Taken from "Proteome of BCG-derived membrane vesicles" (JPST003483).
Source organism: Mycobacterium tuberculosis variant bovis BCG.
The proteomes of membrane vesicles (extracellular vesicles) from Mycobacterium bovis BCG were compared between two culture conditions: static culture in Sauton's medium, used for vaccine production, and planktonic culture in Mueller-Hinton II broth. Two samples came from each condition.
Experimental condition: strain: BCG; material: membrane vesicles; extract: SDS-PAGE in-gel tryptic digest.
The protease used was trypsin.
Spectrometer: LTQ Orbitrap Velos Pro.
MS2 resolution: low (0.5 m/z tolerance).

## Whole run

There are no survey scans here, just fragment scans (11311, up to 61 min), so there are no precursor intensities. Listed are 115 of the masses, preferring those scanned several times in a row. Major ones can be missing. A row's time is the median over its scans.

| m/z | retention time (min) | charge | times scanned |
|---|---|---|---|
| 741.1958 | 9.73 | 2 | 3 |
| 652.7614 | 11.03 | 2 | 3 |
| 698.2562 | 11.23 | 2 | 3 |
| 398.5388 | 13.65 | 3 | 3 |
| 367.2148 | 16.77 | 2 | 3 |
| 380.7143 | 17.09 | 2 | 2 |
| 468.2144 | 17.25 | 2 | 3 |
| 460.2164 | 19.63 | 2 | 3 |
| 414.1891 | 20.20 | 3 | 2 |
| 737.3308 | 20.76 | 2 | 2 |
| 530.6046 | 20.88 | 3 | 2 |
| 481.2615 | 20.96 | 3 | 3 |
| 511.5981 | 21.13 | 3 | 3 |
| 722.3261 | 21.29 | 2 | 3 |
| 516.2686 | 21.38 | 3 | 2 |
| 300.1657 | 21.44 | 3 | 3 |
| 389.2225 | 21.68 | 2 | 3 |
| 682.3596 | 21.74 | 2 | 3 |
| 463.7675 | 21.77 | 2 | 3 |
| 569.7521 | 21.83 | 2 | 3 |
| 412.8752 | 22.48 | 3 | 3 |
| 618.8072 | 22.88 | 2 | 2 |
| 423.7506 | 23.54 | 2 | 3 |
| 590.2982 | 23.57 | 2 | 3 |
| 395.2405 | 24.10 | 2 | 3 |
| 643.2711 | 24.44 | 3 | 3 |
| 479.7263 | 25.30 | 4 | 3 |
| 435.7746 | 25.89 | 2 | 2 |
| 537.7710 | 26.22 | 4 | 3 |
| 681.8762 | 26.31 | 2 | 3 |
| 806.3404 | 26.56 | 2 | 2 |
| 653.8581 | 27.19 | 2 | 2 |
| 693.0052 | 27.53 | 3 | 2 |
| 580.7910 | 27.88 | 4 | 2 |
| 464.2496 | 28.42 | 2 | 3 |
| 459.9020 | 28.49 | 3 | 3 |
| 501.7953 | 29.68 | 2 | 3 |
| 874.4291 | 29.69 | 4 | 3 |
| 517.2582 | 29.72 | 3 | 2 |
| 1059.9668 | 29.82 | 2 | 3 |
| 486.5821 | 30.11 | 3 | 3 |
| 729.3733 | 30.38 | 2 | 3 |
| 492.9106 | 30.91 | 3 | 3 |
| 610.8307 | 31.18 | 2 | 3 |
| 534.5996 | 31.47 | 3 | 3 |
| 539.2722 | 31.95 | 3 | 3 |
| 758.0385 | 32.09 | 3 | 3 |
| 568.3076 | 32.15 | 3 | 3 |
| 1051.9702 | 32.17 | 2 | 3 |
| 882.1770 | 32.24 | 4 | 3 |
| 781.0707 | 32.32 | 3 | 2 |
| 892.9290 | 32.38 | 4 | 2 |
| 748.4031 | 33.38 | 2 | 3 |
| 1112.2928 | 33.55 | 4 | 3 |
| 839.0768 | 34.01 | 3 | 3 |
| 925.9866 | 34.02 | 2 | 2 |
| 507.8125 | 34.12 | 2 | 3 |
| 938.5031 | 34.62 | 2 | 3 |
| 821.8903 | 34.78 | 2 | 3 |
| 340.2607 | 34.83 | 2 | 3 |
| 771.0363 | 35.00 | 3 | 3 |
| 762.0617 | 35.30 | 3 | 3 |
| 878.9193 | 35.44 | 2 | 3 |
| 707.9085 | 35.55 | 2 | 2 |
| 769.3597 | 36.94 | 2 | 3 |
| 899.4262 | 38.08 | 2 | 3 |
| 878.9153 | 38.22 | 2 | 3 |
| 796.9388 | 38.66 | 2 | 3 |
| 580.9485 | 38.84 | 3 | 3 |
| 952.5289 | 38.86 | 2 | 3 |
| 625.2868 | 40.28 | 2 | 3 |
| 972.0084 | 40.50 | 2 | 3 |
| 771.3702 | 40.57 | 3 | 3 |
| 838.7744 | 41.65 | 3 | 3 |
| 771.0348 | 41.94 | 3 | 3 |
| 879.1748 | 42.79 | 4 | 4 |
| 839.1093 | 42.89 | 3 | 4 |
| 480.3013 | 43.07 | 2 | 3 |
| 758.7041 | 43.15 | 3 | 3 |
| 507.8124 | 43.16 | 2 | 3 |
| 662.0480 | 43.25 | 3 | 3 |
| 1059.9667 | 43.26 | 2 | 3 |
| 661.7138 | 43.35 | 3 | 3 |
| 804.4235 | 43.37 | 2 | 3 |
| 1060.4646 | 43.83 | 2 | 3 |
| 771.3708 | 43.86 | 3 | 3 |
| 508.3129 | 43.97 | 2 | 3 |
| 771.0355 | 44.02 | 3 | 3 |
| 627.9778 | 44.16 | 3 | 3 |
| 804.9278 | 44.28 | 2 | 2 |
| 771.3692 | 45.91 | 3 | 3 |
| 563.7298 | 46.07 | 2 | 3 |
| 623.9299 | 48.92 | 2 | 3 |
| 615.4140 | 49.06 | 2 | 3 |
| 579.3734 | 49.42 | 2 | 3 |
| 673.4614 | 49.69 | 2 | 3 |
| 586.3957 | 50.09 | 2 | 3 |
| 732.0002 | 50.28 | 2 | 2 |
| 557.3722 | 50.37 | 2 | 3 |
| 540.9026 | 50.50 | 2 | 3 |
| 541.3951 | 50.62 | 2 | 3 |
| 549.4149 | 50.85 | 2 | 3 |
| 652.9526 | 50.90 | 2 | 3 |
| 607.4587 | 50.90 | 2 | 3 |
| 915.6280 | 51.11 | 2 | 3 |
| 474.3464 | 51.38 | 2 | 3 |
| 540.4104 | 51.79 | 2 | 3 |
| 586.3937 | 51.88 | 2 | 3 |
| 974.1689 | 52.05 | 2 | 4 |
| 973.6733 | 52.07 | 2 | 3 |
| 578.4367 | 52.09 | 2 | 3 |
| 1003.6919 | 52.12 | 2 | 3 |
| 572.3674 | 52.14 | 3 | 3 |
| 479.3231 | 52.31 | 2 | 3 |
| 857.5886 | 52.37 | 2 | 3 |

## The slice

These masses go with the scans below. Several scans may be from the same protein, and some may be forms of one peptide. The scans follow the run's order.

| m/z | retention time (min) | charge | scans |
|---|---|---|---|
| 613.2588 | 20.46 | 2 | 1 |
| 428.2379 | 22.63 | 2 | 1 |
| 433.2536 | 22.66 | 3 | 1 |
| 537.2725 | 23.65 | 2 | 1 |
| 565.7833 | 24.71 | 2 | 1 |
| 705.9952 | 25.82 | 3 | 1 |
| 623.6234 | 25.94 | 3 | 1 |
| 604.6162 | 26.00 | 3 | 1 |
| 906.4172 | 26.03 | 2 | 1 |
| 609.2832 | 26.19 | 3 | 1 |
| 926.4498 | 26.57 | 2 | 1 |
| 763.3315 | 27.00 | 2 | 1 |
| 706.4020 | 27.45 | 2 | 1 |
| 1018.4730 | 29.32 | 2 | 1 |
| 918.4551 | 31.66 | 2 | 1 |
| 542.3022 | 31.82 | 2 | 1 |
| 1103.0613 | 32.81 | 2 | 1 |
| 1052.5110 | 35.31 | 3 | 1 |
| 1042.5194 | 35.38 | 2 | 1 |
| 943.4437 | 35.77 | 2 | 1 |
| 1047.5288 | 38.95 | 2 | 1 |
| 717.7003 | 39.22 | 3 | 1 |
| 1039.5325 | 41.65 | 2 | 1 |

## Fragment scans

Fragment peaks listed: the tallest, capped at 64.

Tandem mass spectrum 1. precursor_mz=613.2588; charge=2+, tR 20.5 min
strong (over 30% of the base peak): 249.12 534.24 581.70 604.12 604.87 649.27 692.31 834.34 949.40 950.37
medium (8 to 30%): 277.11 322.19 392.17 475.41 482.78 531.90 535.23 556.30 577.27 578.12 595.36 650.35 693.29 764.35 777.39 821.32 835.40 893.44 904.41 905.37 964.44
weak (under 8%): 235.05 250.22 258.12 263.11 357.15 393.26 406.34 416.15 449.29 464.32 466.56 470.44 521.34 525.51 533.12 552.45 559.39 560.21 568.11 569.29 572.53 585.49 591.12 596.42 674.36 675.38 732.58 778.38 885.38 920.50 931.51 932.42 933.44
Call: YLDGQDPDM(ox)R
Confidence: 99%
Peak labels: a2 at 249.12 | b2 at 277.11 | y2 at 322.19 | b3 at 392.17 | b3 isotope at 393.26 | b4 at 449.29 | y8^2 at 475.41 | y9^2 at 531.90 | y4 at 534.24 | y4 isotope at 535.23 | b5-H2O at 559.39 | b5-NH3 at 560.21 | b5 at 577.27 | p-H2O^2 at 604.12 | y5 at 649.27 | y5 isotope at 650.35 | b6-H2O at 674.36 | b6 at 692.31 | b6 isotope at 693.29 | y6 at 777.39 | y6 isotope at 778.38 | y7 at 834.34 | y7 isotope at 835.40 | b8 at 904.41 | b8 isotope at 905.37 | y8 at 949.40 | y8 isotope at 950.37

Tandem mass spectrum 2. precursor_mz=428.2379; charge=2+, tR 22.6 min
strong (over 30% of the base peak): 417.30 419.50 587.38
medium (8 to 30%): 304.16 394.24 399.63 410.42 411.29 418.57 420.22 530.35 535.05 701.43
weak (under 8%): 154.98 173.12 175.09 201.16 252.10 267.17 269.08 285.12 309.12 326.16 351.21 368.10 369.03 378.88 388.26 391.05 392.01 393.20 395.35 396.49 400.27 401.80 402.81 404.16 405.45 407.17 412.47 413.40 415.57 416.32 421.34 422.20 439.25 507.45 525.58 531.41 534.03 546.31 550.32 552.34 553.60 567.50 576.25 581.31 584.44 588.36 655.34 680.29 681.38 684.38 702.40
Call: GPNGLIER
Confidence: 99%
Peak labels: y1 at 175.09 | b3-NH3 at 252.10 | b3 at 269.08 | y2 at 304.16 | b4-NH3 at 309.12 | b4 at 326.16 | y7^2 at 399.63 | y3 at 417.30 | p-H2O^2 at 419.50 | p-NH3^2 at 420.22 | b5-NH3 at 422.20 | b5 at 439.25 | y4 at 530.35 | y4 isotope at 531.41 | b6 at 552.34 | y5 at 587.38 | y5 isotope at 588.36 | b7 at 681.38 | y6-NH3 at 684.38 | y6 at 701.43 | y6 isotope at 702.40

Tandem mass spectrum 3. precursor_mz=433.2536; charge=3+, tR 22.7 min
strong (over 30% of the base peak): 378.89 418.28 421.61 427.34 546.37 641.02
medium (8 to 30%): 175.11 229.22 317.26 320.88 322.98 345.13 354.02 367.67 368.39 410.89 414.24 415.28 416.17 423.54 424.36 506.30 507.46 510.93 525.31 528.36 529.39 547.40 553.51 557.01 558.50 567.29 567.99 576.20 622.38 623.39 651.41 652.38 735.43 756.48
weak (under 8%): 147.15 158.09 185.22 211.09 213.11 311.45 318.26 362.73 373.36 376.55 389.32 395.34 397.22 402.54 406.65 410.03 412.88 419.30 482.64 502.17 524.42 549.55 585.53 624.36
Call: QGVKEPLQTGIK
Confidence: 99%
Peak labels: y1 at 147.15 | a2 at 158.09 | y3 at 317.26 | y7^2 at 378.89 | b4-H2O at 395.34 | y4 at 418.28 | y4 isotope at 419.30 | p-H2O^3 at 427.34 | b10-H2O^2 at 510.93 | b5-NH3 at 525.31 | y5-H2O at 528.36 | y5-NH3 at 529.39 | y5 at 546.37 | y5 isotope at 547.40 | y10^2 at 557.01 | y11^2 at 585.53 | y7 at 756.48

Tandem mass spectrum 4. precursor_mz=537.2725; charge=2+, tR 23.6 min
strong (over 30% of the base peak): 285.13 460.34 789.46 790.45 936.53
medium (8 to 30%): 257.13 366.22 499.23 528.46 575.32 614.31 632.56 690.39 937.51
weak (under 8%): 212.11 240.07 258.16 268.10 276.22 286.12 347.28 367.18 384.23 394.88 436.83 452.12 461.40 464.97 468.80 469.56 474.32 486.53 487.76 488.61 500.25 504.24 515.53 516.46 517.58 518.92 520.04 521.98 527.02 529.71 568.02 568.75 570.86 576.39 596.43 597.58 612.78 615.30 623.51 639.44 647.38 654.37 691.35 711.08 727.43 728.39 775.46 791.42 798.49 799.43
Call: HFVDDIATR
Confidence: 99%
Peak labels: a2 at 257.13 | y2 at 276.22 | b2 at 285.13 | y3 at 347.28 | b3-H2O at 366.22 | b3 at 384.23 | y4 at 460.34 | y4 isotope at 461.40 | b4 at 499.23 | b4 isotope at 500.25 | p-H2O^2 at 528.46 | y5 at 575.32 | y5 isotope at 576.39 | b5 at 614.31 | b5 isotope at 615.30 | y6 at 690.39 | y6 isotope at 691.35 | b6 at 727.43 | y7 at 789.46 | y7 isotope at 790.45 | b7 at 798.49 | b7 isotope at 799.43 | y8 at 936.53 | y8 isotope at 937.51

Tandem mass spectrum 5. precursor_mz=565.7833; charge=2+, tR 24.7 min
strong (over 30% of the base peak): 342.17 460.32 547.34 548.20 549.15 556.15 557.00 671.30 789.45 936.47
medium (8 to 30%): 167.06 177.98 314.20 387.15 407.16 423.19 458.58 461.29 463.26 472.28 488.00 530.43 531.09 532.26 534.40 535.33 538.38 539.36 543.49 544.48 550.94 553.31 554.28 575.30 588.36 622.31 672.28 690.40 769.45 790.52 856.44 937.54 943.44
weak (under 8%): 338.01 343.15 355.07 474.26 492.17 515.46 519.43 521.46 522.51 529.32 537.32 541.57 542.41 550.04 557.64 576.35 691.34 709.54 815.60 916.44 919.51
Against scan 4, this peptide measures about 57.02 Da heavier. Recurring here: scan 4's y4, y5, y6, y7 and y8. Shifted by that mass: scan 4's b2 to 342.17, b5 to 671.30.
Call: H(cam)FVDDIATR
Confidence: 60%
Other contenders: (cam)-HFVDDIATR (prob. 30%)
Positional isomers that this scan does not fully resolve.
Peak labels under the best match: a1 at 167.06 | a2 at 314.20 | b2 at 342.17 | b3-H2O at 423.19 | y4 at 460.32 | y4 isotope at 461.29 | y5 at 575.30 | y5 isotope at 576.35 | b5 at 671.30 | b5 isotope at 672.28 | y6 at 690.40 | y6 isotope at 691.34 | y7 at 789.45 | y7 isotope at 790.52 | y8-NH3 at 919.51 | y8 at 936.47 | y8 isotope at 937.54

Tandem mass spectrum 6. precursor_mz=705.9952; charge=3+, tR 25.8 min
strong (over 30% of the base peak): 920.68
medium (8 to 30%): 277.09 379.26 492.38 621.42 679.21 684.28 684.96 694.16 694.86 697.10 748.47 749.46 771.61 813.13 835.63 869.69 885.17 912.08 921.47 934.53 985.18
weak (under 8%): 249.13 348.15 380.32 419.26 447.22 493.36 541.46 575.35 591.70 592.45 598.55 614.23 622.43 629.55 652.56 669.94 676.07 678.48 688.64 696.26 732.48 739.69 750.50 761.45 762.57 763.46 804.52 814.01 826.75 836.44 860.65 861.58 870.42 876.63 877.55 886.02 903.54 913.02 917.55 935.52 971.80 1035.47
Call: FEAVKGEC(cam)NM(ox)GQQEIGFR
Confidence: 99%
Peak labels: a2 at 249.13 | b2 at 277.09 | b3 at 348.15 | y3 at 379.26 | y3 isotope at 380.32 | b4 at 447.22 | y4 at 492.38 | y4 isotope at 493.36 | y9^2 at 541.46 | b5 at 575.35 | y5 at 621.42 | y5 isotope at 622.43 | y11^2 at 678.48 | b12^2 at 684.28 | b13^2 at 748.47 | y6 at 749.46 | y6 isotope at 750.50 | b7 at 761.45 | y13^2 at 771.61 | b14^2 at 813.13 | y14^2 at 835.63 | b15^2 at 869.69 | y7 at 877.55 | y15^2 at 885.17 | b8-H2O at 903.54 | y8-NH3 at 917.55 | y16^2 at 920.68 | y8 at 934.53 | y8 isotope at 935.52 | y17^2 at 985.18 | b9 at 1035.47

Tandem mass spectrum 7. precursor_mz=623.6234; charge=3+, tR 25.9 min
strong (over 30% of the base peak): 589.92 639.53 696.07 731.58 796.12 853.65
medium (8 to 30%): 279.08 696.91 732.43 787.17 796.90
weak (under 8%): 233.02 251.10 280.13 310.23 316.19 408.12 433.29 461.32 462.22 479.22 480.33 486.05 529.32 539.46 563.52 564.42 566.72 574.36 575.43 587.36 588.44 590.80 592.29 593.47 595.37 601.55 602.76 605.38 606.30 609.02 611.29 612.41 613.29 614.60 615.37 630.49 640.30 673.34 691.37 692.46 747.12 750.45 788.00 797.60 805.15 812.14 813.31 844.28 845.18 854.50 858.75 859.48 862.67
Call: YDEALVTC(cam)D(cam)NHAIYK
Confidence: 40%
Other contenders: YDEALVTC(cam)DNH(cam)AIYK (prob. 35%); other (prob. 25%)
Positional isomers that this scan does not fully resolve.
Peak labels under the best match: a2 at 251.10 | b2 at 279.08 | b3 at 408.12 | b4 at 479.22 | b4 isotope at 480.33 | y8^2 at 539.46 | y9^2 at 589.92 | b5 at 592.29 | b5 isotope at 593.47 | y10^2 at 639.53 | b6 at 691.37 | y11^2 at 696.07 | y12^2 at 731.58 | y13-H2O^2 at 787.17 | y13^2 at 796.12 | y14^2 at 853.65

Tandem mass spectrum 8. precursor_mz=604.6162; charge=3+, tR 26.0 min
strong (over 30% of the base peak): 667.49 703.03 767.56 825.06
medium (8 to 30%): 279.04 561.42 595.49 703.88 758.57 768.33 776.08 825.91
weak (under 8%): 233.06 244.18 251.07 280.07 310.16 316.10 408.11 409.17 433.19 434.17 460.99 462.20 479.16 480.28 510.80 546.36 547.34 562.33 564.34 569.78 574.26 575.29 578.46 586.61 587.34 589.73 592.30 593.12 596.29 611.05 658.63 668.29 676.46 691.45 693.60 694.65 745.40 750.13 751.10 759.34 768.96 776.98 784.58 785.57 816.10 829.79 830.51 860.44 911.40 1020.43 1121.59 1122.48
Call: YDEALVTC(cam)DNHAIYK
Confidence: 99%
Peak labels: a2 at 251.07 | b2 at 279.04 | y2 at 310.16 | b3 at 408.11 | b3 isotope at 409.17 | b4 at 479.16 | b4 isotope at 480.28 | y8^2 at 510.80 | y9^2 at 561.42 | b5-H2O at 574.26 | b5 at 592.30 | y10^2 at 611.05 | y11^2 at 667.49 | b6 at 691.45 | y12^2 at 703.03 | y13-H2O^2 at 758.57 | y13^2 at 767.56 | y14^2 at 825.06 | y8 at 1020.43

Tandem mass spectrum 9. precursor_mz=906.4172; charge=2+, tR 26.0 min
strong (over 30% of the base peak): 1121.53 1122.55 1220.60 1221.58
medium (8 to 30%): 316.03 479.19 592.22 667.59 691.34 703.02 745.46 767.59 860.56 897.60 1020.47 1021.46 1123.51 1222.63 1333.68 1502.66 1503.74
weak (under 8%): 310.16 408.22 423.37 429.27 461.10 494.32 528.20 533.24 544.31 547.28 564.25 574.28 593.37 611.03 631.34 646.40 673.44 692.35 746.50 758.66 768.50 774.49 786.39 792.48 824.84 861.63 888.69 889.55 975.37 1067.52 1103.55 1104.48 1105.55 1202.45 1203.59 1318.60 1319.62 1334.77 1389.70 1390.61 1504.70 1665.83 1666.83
The same neutral mass as scan 8, in a different charge state and at about the same time. Recurring here: that scan's b5, b6, y2, y8, y10^2, y11^2, y12^2 and y13^2.
Call: YDEALVTC(cam)DNHAIYK
Confidence: 99%
Peak labels: y2 at 310.16 | b3 at 408.22 | y3 at 423.37 | b4-H2O at 461.10 | b4 at 479.19 | y4 at 494.32 | a5 at 564.25 | b5-H2O at 574.28 | b5 at 592.22 | b5 isotope at 593.37 | y10^2 at 611.03 | y5 at 631.34 | y11^2 at 667.59 | b6-H2O at 673.44 | b6 at 691.34 | b6 isotope at 692.35 | y12^2 at 703.02 | y6 at 745.46 | y13^2 at 767.59 | b7-H2O at 774.49 | b7 at 792.48 | y7 at 860.56 | y7 isotope at 861.63 | p-H2O^2 at 897.60 | y8 at 1020.47 | y8 isotope at 1021.46 | b9 at 1067.52 | y9-H2O at 1103.55 | y9-NH3 at 1104.48 | y9-NH3 isotope at 1105.55 | y9 at 1121.53 | y9 isotope at 1122.55 | y10-NH3 at 1203.59 | y10 at 1220.60 | y10 isotope at 1221.58 | b11 at 1318.60 | b11 isotope at 1319.62 | y11 at 1333.68 | y11 isotope at 1334.77 | b12 at 1389.70 | b12 isotope at 1390.61 | b13 at 1502.66 | b13 isotope at 1503.74 | b14 at 1665.83 | b14 isotope at 1666.83

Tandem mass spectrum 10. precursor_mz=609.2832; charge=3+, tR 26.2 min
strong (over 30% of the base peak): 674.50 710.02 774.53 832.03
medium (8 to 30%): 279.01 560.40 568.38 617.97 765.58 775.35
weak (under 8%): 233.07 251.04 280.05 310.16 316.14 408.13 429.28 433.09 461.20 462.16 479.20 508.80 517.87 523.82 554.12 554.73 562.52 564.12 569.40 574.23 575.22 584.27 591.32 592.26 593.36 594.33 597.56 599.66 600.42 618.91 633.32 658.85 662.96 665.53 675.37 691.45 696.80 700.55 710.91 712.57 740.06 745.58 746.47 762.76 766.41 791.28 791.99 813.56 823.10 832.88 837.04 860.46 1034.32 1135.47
Relative to scan 8, this peptide measures about 14.00 Da heavier. Shared peaks include that scan's b2, b3, b4, b5, b6 and y2. Shifted by that mass, divided by the ion's charge: that scan's y8 to 1034.32, y8^2 to 517.87, y9^2 to 568.38, y10^2 to 617.97, y11^2 to 674.50.
Call: YDEALVTC(pam)DNHAIYK
Confidence: 90%
Peak labels: a2 at 251.04 | b2 at 279.01 | y2 at 310.16 | b3 at 408.13 | b4-H2O at 461.20 | b4 at 479.20 | y8-H2O^2 at 508.80 | y8^2 at 517.87 | y9^2 at 568.38 | b5 at 592.26 | b5 isotope at 593.36 | y10^2 at 617.97 | y11^2 at 674.50 | b6 at 691.45 | y12^2 at 710.02 | y6 at 745.58 | y13-H2O^2 at 765.58 | y13^2 at 774.53 | y14^2 at 832.03 | y7 at 860.46 | y8 at 1034.32

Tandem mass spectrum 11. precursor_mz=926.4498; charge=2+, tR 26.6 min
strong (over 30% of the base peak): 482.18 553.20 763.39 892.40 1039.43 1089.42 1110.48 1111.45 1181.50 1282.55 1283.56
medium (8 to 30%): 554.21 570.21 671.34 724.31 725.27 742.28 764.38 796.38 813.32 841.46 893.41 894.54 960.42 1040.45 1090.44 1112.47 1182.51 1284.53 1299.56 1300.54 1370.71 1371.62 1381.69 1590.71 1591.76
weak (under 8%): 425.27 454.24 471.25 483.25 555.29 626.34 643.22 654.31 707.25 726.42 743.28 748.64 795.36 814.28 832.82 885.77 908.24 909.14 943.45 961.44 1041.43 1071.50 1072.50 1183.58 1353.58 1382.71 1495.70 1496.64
Call: AVADNVTAAM(ox)EPIAGYSR
Confidence: 99%
Peak labels: y3 at 425.27 | b5-NH3 at 454.24 | b5 at 471.25 | y4 at 482.18 | y4 isotope at 483.25 | y5 at 553.20 | y5 isotope at 554.21 | b6 at 570.21 | a7 at 643.22 | b7-NH3 at 654.31 | b7 at 671.34 | b8-H2O at 724.31 | b8-NH3 at 725.27 | b8-NH3 isotope at 726.42 | b8 at 742.28 | b8 isotope at 743.28 | y7 at 763.39 | y7 isotope at 764.38 | b9-H2O at 795.36 | b9-NH3 at 796.38 | b9 at 813.32 | b9 isotope at 814.28 | y16^2 at 841.46 | y8 at 892.40 | y8 isotope at 893.41 | b10-NH3 at 943.45 | b10 at 960.42 | b10 isotope at 961.44 | y9 at 1039.43 | y9 isotope at 1040.45 | b11-H2O at 1071.50 | b11-NH3 at 1072.50 | b11 at 1089.42 | b11 isotope at 1090.44 | y10 at 1110.48 | y10 isotope at 1111.45 | y11 at 1181.50 | y11 isotope at 1182.51 | y12 at 1282.55 | y12 isotope at 1283.56 | b13 at 1299.56 | b13 isotope at 1300.54 | b14-NH3 at 1353.58 | b14 at 1370.71 | y13 at 1381.69 | y13 isotope at 1382.71 | y14 at 1495.70 | b16 at 1590.71 | b16 isotope at 1591.76

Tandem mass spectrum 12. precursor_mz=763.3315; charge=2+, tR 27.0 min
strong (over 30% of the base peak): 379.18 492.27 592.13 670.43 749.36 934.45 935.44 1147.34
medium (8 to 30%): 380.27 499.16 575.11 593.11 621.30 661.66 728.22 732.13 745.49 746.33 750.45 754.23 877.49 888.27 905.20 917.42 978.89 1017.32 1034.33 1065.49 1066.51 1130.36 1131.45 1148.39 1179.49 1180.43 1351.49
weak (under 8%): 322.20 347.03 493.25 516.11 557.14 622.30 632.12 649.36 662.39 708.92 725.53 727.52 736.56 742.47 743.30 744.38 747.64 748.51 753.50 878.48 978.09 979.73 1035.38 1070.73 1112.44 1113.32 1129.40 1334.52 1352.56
Against scan 6, this peptide measures about 590.32 Da lighter. Recurring here: that scan's y3, y4, y5, y6, y7 and y8.
Call: GEC(cam)NMGQQEIGFR
Confidence: 99%
Peak labels: y2 at 322.20 | b3 at 347.03 | y3 at 379.18 | y3 isotope at 380.27 | y4 at 492.27 | y4 isotope at 493.25 | b5-NH3 at 575.11 | b5 at 592.13 | b5 isotope at 593.11 | y5 at 621.30 | y5 isotope at 622.30 | b6-NH3 at 632.12 | y11^2 at 670.43 | y6 at 749.36 | y6 isotope at 750.45 | p-H2O^2 at 754.23 | y7 at 877.49 | y7 isotope at 878.48 | b8-NH3 at 888.27 | b8 at 905.20 | y8-NH3 at 917.42 | y8 at 934.45 | y8 isotope at 935.44 | b9-NH3 at 1017.32 | b9 at 1034.33 | b9 isotope at 1035.38 | y9 at 1065.49 | y9 isotope at 1066.51 | b10-H2O at 1129.40 | b10-NH3 at 1130.36 | b10-NH3 isotope at 1131.45 | b10 at 1147.34 | b10 isotope at 1148.39 | y10 at 1179.49 | y10 isotope at 1180.43 | b12-NH3 at 1334.52 | b12 at 1351.49 | b12 isotope at 1352.56

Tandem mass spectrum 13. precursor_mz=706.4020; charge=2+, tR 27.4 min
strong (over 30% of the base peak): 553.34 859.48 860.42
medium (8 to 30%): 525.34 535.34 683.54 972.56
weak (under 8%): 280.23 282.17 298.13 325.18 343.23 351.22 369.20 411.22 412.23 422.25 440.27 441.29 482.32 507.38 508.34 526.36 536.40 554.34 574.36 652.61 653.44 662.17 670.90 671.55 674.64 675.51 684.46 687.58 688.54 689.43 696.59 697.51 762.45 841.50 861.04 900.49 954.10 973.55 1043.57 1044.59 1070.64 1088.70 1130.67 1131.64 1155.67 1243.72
Call: APLSAIPSTATQVR
Confidence: 99%
Peak labels: b4 at 369.20 | b5-H2O at 422.25 | b5 at 440.27 | b5 isotope at 441.29 | a6 at 525.34 | b6-H2O at 535.34 | b6-H2O isotope at 536.40 | b6 at 553.34 | b6 isotope at 554.34 | y5 at 574.36 | y6 at 675.51 | p-H2O^2 at 697.51 | y7 at 762.45 | y8 at 859.48 | y8 isotope at 860.42 | y9 at 972.56 | y9 isotope at 973.55 | y10 at 1043.57 | y10 isotope at 1044.59 | y11 at 1130.67 | y11 isotope at 1131.64

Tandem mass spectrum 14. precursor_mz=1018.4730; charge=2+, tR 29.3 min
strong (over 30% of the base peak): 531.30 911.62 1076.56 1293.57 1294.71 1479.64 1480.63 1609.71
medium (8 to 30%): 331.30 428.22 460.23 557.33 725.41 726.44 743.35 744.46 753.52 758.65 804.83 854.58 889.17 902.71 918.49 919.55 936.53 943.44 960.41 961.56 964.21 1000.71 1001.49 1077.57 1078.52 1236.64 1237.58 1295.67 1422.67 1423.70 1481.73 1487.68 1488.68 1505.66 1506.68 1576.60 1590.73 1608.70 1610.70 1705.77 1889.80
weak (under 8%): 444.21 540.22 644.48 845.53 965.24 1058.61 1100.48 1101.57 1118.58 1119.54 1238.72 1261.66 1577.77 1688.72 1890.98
Call: ITNVEGEGC(cam)GTC(cam)NIAEALK
Confidence: 99%
Peak labels: y3 at 331.30 | b4 at 428.22 | y4 at 460.23 | y5 at 531.30 | b5-NH3 at 540.22 | b5 at 557.33 | y6 at 644.48 | b7-H2O at 725.41 | b7-NH3 at 726.44 | b7 at 743.35 | y15^2 at 804.83 | y16-H2O^2 at 845.53 | y16^2 at 854.58 | y17^2 at 911.62 | y8 at 918.49 | y8 isotope at 919.55 | b9-NH3 at 943.44 | b9 at 960.41 | b9 isotope at 961.56 | y10-H2O at 1058.61 | y10 at 1076.56 | y10 isotope at 1077.57 | b11-H2O at 1100.48 | b11 at 1118.58 | y11 at 1236.64 | y11 isotope at 1237.58 | b12-NH3 at 1261.66 | y12 at 1293.57 | y12 isotope at 1294.71 | y13 at 1422.67 | y13 isotope at 1423.70 | y14 at 1479.64 | y14 isotope at 1480.63 | b14-H2O at 1487.68 | b14-NH3 at 1488.68 | b14 at 1505.66 | b14 isotope at 1506.68 | b15 at 1576.60 | b15 isotope at 1577.77 | y15-H2O at 1590.73 | y15 at 1608.70 | y15 isotope at 1609.71 | b16-NH3 at 1688.72 | b16 at 1705.77 | b18 at 1889.80 | b18 isotope at 1890.98

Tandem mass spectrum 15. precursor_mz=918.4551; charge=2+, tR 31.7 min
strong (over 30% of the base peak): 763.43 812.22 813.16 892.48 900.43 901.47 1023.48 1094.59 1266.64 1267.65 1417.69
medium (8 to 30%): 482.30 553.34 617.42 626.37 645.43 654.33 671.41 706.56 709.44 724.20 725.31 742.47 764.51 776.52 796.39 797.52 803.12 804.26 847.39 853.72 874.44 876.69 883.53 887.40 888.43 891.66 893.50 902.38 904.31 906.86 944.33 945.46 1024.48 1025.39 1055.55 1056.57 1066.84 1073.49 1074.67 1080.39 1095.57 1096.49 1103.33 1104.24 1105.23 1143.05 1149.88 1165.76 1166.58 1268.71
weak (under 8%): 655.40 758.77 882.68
Against scan 11, the neutral mass is about 15.99 Da lighter. Shared peaks include that scan's b7, b8, y4, y5, y7 and y8. Shifted by that mass: that scan's b10 to 944.33, b11 to 1073.49, y9 to 1023.48, y10 to 1094.59, y12 to 1266.64.
Call: AVADNVTAAMEPIAGYSR
Confidence: 99%
Peak labels: y4 at 482.30 | y5 at 553.34 | b7-NH3 at 654.33 | b7 at 671.41 | b8-NH3 at 725.31 | b8 at 742.47 | y7 at 763.43 | y7 isotope at 764.51 | b9-NH3 at 796.39 | b9-NH3 isotope at 797.52 | y8 at 892.48 | y8 isotope at 893.50 | b10 at 944.33 | b10 isotope at 945.46 | y9 at 1023.48 | y9 isotope at 1024.48 | b11-H2O at 1055.55 | b11-NH3 at 1056.57 | b11 at 1073.49 | b11 isotope at 1074.67 | y10 at 1094.59 | y10 isotope at 1095.57 | y12 at 1266.64 | y12 isotope at 1267.65

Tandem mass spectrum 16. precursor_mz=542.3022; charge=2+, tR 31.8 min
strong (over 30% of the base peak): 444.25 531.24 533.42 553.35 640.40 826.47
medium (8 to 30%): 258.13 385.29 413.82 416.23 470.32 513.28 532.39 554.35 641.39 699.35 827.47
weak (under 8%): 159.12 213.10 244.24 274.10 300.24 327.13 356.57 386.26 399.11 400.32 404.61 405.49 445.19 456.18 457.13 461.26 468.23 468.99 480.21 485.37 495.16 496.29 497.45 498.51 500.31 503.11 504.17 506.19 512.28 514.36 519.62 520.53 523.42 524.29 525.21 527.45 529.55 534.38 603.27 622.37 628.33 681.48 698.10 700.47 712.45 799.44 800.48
Call: SGLWSPAPLR
Confidence: 99%
Peak labels: immonium W at 159.12 | b3 at 258.13 | y3 at 385.29 | y3 isotope at 386.26 | y7^2 at 413.82 | a4 at 416.23 | b4 at 444.25 | b4 isotope at 445.19 | y8^2 at 470.32 | b5-H2O at 513.28 | b5-H2O isotope at 514.36 | b5 at 531.24 | b5 isotope at 532.39 | p-H2O^2 at 533.42 | y5 at 553.35 | y5 isotope at 554.35 | y6-H2O at 622.37 | b6 at 628.33 | y6 at 640.40 | y6 isotope at 641.39 | b7 at 699.35 | b7 isotope at 700.47 | y7 at 826.47 | y7 isotope at 827.47

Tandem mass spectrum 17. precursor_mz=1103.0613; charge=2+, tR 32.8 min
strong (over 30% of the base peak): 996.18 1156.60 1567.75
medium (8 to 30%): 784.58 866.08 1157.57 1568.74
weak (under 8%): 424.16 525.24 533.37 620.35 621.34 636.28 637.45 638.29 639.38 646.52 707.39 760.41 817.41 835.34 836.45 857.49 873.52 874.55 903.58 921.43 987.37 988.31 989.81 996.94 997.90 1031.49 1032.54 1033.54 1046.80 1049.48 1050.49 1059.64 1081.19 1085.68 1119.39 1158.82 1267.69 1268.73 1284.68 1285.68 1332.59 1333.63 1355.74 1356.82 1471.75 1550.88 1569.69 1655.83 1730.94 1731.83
Call: LTPYYPDAQPADLNLGTVTR
Confidence: 99%
Peak labels: b5-H2O at 620.35 | b5-H2O isotope at 621.34 | b5 at 638.29 | b5 isotope at 639.38 | y7 at 760.41 | y15^2 at 784.58 | y16^2 at 866.08 | y8 at 873.52 | y8 isotope at 874.55 | b8 at 921.43 | y18^2 at 996.18 | b9-H2O at 1031.49 | y19^2 at 1046.80 | b9 at 1049.48 | b9 isotope at 1050.49 | y11 at 1156.60 | y11 isotope at 1157.57 | y12-NH3 at 1267.69 | y12-NH3 isotope at 1268.73 | y12 at 1284.68 | y12 isotope at 1285.68 | b12 at 1332.59 | b12 isotope at 1333.63 | y13 at 1355.74 | y15 at 1567.75 | y15 isotope at 1568.74 | y16 at 1730.94 | y16 isotope at 1731.83

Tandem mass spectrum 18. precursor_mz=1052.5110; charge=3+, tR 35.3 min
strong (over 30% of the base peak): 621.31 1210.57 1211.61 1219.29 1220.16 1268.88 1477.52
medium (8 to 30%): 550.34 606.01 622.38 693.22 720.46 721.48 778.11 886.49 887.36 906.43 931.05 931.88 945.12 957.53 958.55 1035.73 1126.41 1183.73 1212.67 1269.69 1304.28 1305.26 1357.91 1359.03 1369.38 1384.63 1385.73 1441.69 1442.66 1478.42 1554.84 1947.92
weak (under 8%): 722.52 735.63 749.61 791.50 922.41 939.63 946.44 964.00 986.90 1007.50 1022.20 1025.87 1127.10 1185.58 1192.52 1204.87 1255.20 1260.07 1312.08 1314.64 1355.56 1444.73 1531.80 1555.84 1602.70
Call: none found

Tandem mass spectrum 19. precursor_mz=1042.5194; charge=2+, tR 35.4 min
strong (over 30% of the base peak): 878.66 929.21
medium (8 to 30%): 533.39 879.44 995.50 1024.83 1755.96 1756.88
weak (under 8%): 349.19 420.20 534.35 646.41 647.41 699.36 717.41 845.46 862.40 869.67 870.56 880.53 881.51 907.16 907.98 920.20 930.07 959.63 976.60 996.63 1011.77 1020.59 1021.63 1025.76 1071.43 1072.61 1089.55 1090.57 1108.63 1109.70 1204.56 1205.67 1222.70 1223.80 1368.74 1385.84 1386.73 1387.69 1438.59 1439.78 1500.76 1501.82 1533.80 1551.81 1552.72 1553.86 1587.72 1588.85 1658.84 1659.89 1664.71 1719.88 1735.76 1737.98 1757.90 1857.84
Call: (cam)-GLTPASDYNIDYAILASSR
Confidence: 65%
Other contenders: other (prob. 35%)
Peak labels: y3 at 349.19 | y4 at 420.20 | y5 at 533.39 | y5 isotope at 534.35 | y6 at 646.41 | y6 isotope at 647.41 | y7 at 717.41 | b8 at 862.40 | y16^2 at 878.66 | y8 at 880.53 | y8 isotope at 881.51 | y17^2 at 929.21 | y9 at 995.50 | y9 isotope at 996.63 | b10 at 1089.55 | y10 at 1108.63 | y10 isotope at 1109.70 | b11 at 1204.56 | y11 at 1222.70 | y11 isotope at 1223.80 | y12-NH3 at 1368.74 | y12 at 1385.84 | y12 isotope at 1386.73 | b13 at 1438.59 | b13 isotope at 1439.78 | y13 at 1500.76 | y13 isotope at 1501.82 | b14-H2O at 1533.80 | b14 at 1551.81 | b14 isotope at 1552.72 | y14 at 1587.72 | y14 isotope at 1588.85 | y15 at 1658.84 | y15 isotope at 1659.89 | b15 at 1664.71 | b16 at 1735.76 | y16 at 1755.96 | y16 isotope at 1756.88

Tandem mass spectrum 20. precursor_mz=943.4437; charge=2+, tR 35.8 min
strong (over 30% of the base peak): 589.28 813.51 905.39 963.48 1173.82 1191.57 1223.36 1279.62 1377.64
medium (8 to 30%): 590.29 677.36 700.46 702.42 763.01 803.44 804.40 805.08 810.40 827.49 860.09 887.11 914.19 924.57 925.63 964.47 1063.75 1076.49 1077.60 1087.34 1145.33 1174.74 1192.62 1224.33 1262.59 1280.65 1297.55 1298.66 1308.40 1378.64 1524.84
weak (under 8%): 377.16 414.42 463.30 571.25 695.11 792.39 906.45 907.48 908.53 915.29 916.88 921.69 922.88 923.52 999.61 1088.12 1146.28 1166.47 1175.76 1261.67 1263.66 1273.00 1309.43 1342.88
Call: unidentified

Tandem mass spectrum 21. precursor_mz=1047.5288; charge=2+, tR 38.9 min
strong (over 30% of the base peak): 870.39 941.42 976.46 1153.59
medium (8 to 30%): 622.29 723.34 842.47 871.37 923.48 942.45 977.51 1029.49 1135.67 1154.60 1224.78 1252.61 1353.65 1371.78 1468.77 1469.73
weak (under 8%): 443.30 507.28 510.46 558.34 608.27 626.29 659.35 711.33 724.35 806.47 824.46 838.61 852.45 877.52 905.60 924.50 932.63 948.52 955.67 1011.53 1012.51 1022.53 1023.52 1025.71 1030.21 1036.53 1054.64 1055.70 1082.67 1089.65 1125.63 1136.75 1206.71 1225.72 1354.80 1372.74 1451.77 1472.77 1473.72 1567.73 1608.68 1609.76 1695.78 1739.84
Call: LVAAGDVDTVIVAFTDM(ox)QGR
Confidence: 99%
Peak labels: y4 at 507.28 | b7-H2O at 608.27 | y5 at 622.29 | b7 at 626.29 | y6 or b8-H2O at 723.34 | b9-H2O at 824.46 | b9 at 842.47 | y7-H2O at 852.45 | y7 at 870.39 | y7 isotope at 871.37 | b10-H2O at 923.48 | y8 at 941.42 | y8 isotope at 942.45 | y9-H2O at 1022.53 | b11-H2O at 1036.53 | b11 at 1054.64 | b11 isotope at 1055.70 | a12 at 1125.63 | b12-H2O at 1135.67 | b12-H2O isotope at 1136.75 | y10 at 1153.59 | y10 isotope at 1154.60 | b13-H2O at 1206.71 | b13 at 1224.78 | b13 isotope at 1225.72 | y11 at 1252.61 | y12 at 1353.65 | y12 isotope at 1354.80 | b14 at 1371.78 | b14 isotope at 1372.74 | y13-NH3 at 1451.77 | y13 at 1468.77 | y13 isotope at 1469.73 | b15 at 1472.77 | b15 isotope at 1473.72 | y14 at 1567.73 | y16 at 1739.84

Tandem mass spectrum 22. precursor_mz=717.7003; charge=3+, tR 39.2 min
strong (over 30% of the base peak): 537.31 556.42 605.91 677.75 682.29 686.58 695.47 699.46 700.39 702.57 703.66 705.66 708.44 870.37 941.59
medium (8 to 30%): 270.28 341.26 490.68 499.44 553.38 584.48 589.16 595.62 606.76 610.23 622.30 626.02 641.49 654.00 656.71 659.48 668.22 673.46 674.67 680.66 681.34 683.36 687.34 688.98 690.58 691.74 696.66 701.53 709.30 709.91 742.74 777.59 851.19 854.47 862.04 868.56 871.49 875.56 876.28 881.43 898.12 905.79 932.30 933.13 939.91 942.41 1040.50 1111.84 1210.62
Call: (cam)-LVAAGDVDTVIVAFTDM(ox)QGR
Confidence: 35%
Other contenders: other (prob. 65%)
Peak labels: b2 at 270.28 | b3 at 341.26 | b11^2 at 556.42 | b6 at 584.48 | b12^2 at 605.91 | y5 at 622.30 | b13^2 at 641.49 | y12^2 at 677.75 | y7 at 870.37 | y7 isotope at 871.49 | b9-H2O at 881.43 | y18^2 or y8 at 941.59 | y9 at 1040.50 | b12 at 1210.62

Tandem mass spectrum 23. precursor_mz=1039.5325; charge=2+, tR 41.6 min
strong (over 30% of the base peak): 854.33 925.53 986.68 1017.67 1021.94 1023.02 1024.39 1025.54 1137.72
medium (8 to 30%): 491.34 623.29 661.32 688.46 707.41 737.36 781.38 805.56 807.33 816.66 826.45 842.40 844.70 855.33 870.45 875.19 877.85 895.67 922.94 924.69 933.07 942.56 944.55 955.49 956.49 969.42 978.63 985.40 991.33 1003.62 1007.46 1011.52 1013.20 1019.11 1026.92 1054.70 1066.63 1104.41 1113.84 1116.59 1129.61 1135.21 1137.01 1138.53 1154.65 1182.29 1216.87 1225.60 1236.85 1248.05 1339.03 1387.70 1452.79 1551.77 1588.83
Compared with scan 21, this peptide measures about 15.99 Da lighter. Recurring here: scan 21's b9 and b11. Shifted by that mass: that scan's y4 to 491.34, y7 to 854.33, y8 to 925.53, y10 to 1137.72, y11 to 1236.85.
Call: LVAAGDVDTVIVAFTDMQGR
Confidence: 99%
Peak labels: y4 at 491.34 | y6 at 707.41 | b9 at 842.40 | y7 at 854.33 | y7 isotope at 855.33 | y8 at 925.53 | y9-NH3 at 1007.46 | y9 at 1024.39 | y9 isotope at 1025.54 | b11 at 1054.70 | y10 at 1137.72 | y10 isotope at 1138.53 | y11 at 1236.85 | y13 at 1452.79 | y14 at 1551.77

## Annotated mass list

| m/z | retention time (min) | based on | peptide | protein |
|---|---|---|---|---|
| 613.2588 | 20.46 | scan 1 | YLDGQDPDM(ox)R | ponA1 |
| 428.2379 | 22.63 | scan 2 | GPNGLIER | ponA1 |
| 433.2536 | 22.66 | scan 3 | QGVKEPLQTGIK | atpA |
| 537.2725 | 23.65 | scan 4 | HFVDDIATR | glnA4 |
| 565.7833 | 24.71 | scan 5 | H(cam)FVDDIATR (site uncertain) | glnA4 |
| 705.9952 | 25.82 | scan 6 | FEAVKGEC(cam)NM(ox)GQQEIGFR | glnA4 |
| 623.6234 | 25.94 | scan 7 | YDEALVTC(cam)D(cam)NHAIYK (only a guess) | glnA4, if the peptide is right |
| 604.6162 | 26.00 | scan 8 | YDEALVTC(cam)DNHAIYK | glnA4 |
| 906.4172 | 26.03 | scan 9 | YDEALVTC(cam)DNHAIYK | glnA4 |
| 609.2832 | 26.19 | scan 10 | YDEALVTC(pam)DNHAIYK | glnA4 |
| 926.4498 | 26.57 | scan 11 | AVADNVTAAM(ox)EPIAGYSR | ponA1 |
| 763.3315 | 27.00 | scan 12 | GEC(cam)NMGQQEIGFR | glnA4 |
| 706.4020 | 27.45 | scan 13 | APLSAIPSTATQVR | embC |
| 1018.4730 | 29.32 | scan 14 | ITNVEGEGC(cam)GTC(cam)NIAEALK | ponA1 |
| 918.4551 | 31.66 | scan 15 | AVADNVTAAMEPIAGYSR | ponA1 |
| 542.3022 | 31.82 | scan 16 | SGLWSPAPLR | embC |
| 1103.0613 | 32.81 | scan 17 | LTPYYPDAQPADLNLGTVTR | embC |
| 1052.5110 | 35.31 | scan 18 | unassigned | - |
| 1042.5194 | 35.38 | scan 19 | (cam)-GLTPASDYNIDYAILASSR (uncertain) | glnA4, if the peptide is right |
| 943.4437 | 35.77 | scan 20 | unassigned | - |
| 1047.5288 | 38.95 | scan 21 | LVAAGDVDTVIVAFTDM(ox)QGR | glnA4 |
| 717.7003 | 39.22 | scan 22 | (cam)-LVAAGDVDTVIVAFTDM(ox)QGR (only a guess) | glnA4, if the peptide is right |
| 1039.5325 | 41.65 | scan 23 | LVAAGDVDTVIVAFTDMQGR | glnA4 |

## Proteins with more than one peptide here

- Scans 1, 2, 11, 14 and 15: 4 peptides of Penicillin-binding protein 1A (ponA1, P71707). These scans cover residues 392-399, 442-451, 520-538 and 651-668 of its 820 residues.
- Scans 4, 5, 6, 8, 9, 10, 12, 21 and 23: 5 peptides of Glutamine synthetase (glnA4, A0A045IFV7). These scans cover residues 17-36, 46-54 and 204-236 of its 457 residues. Scans 7, 19 and 22 may belong here too.
- Scans 13, 16 and 17: 3 peptides of Probable arabinosyltransferase C (embC, P9WNL5). These scans cover residues 931-944 and 1063-1092 of its 1094 residues.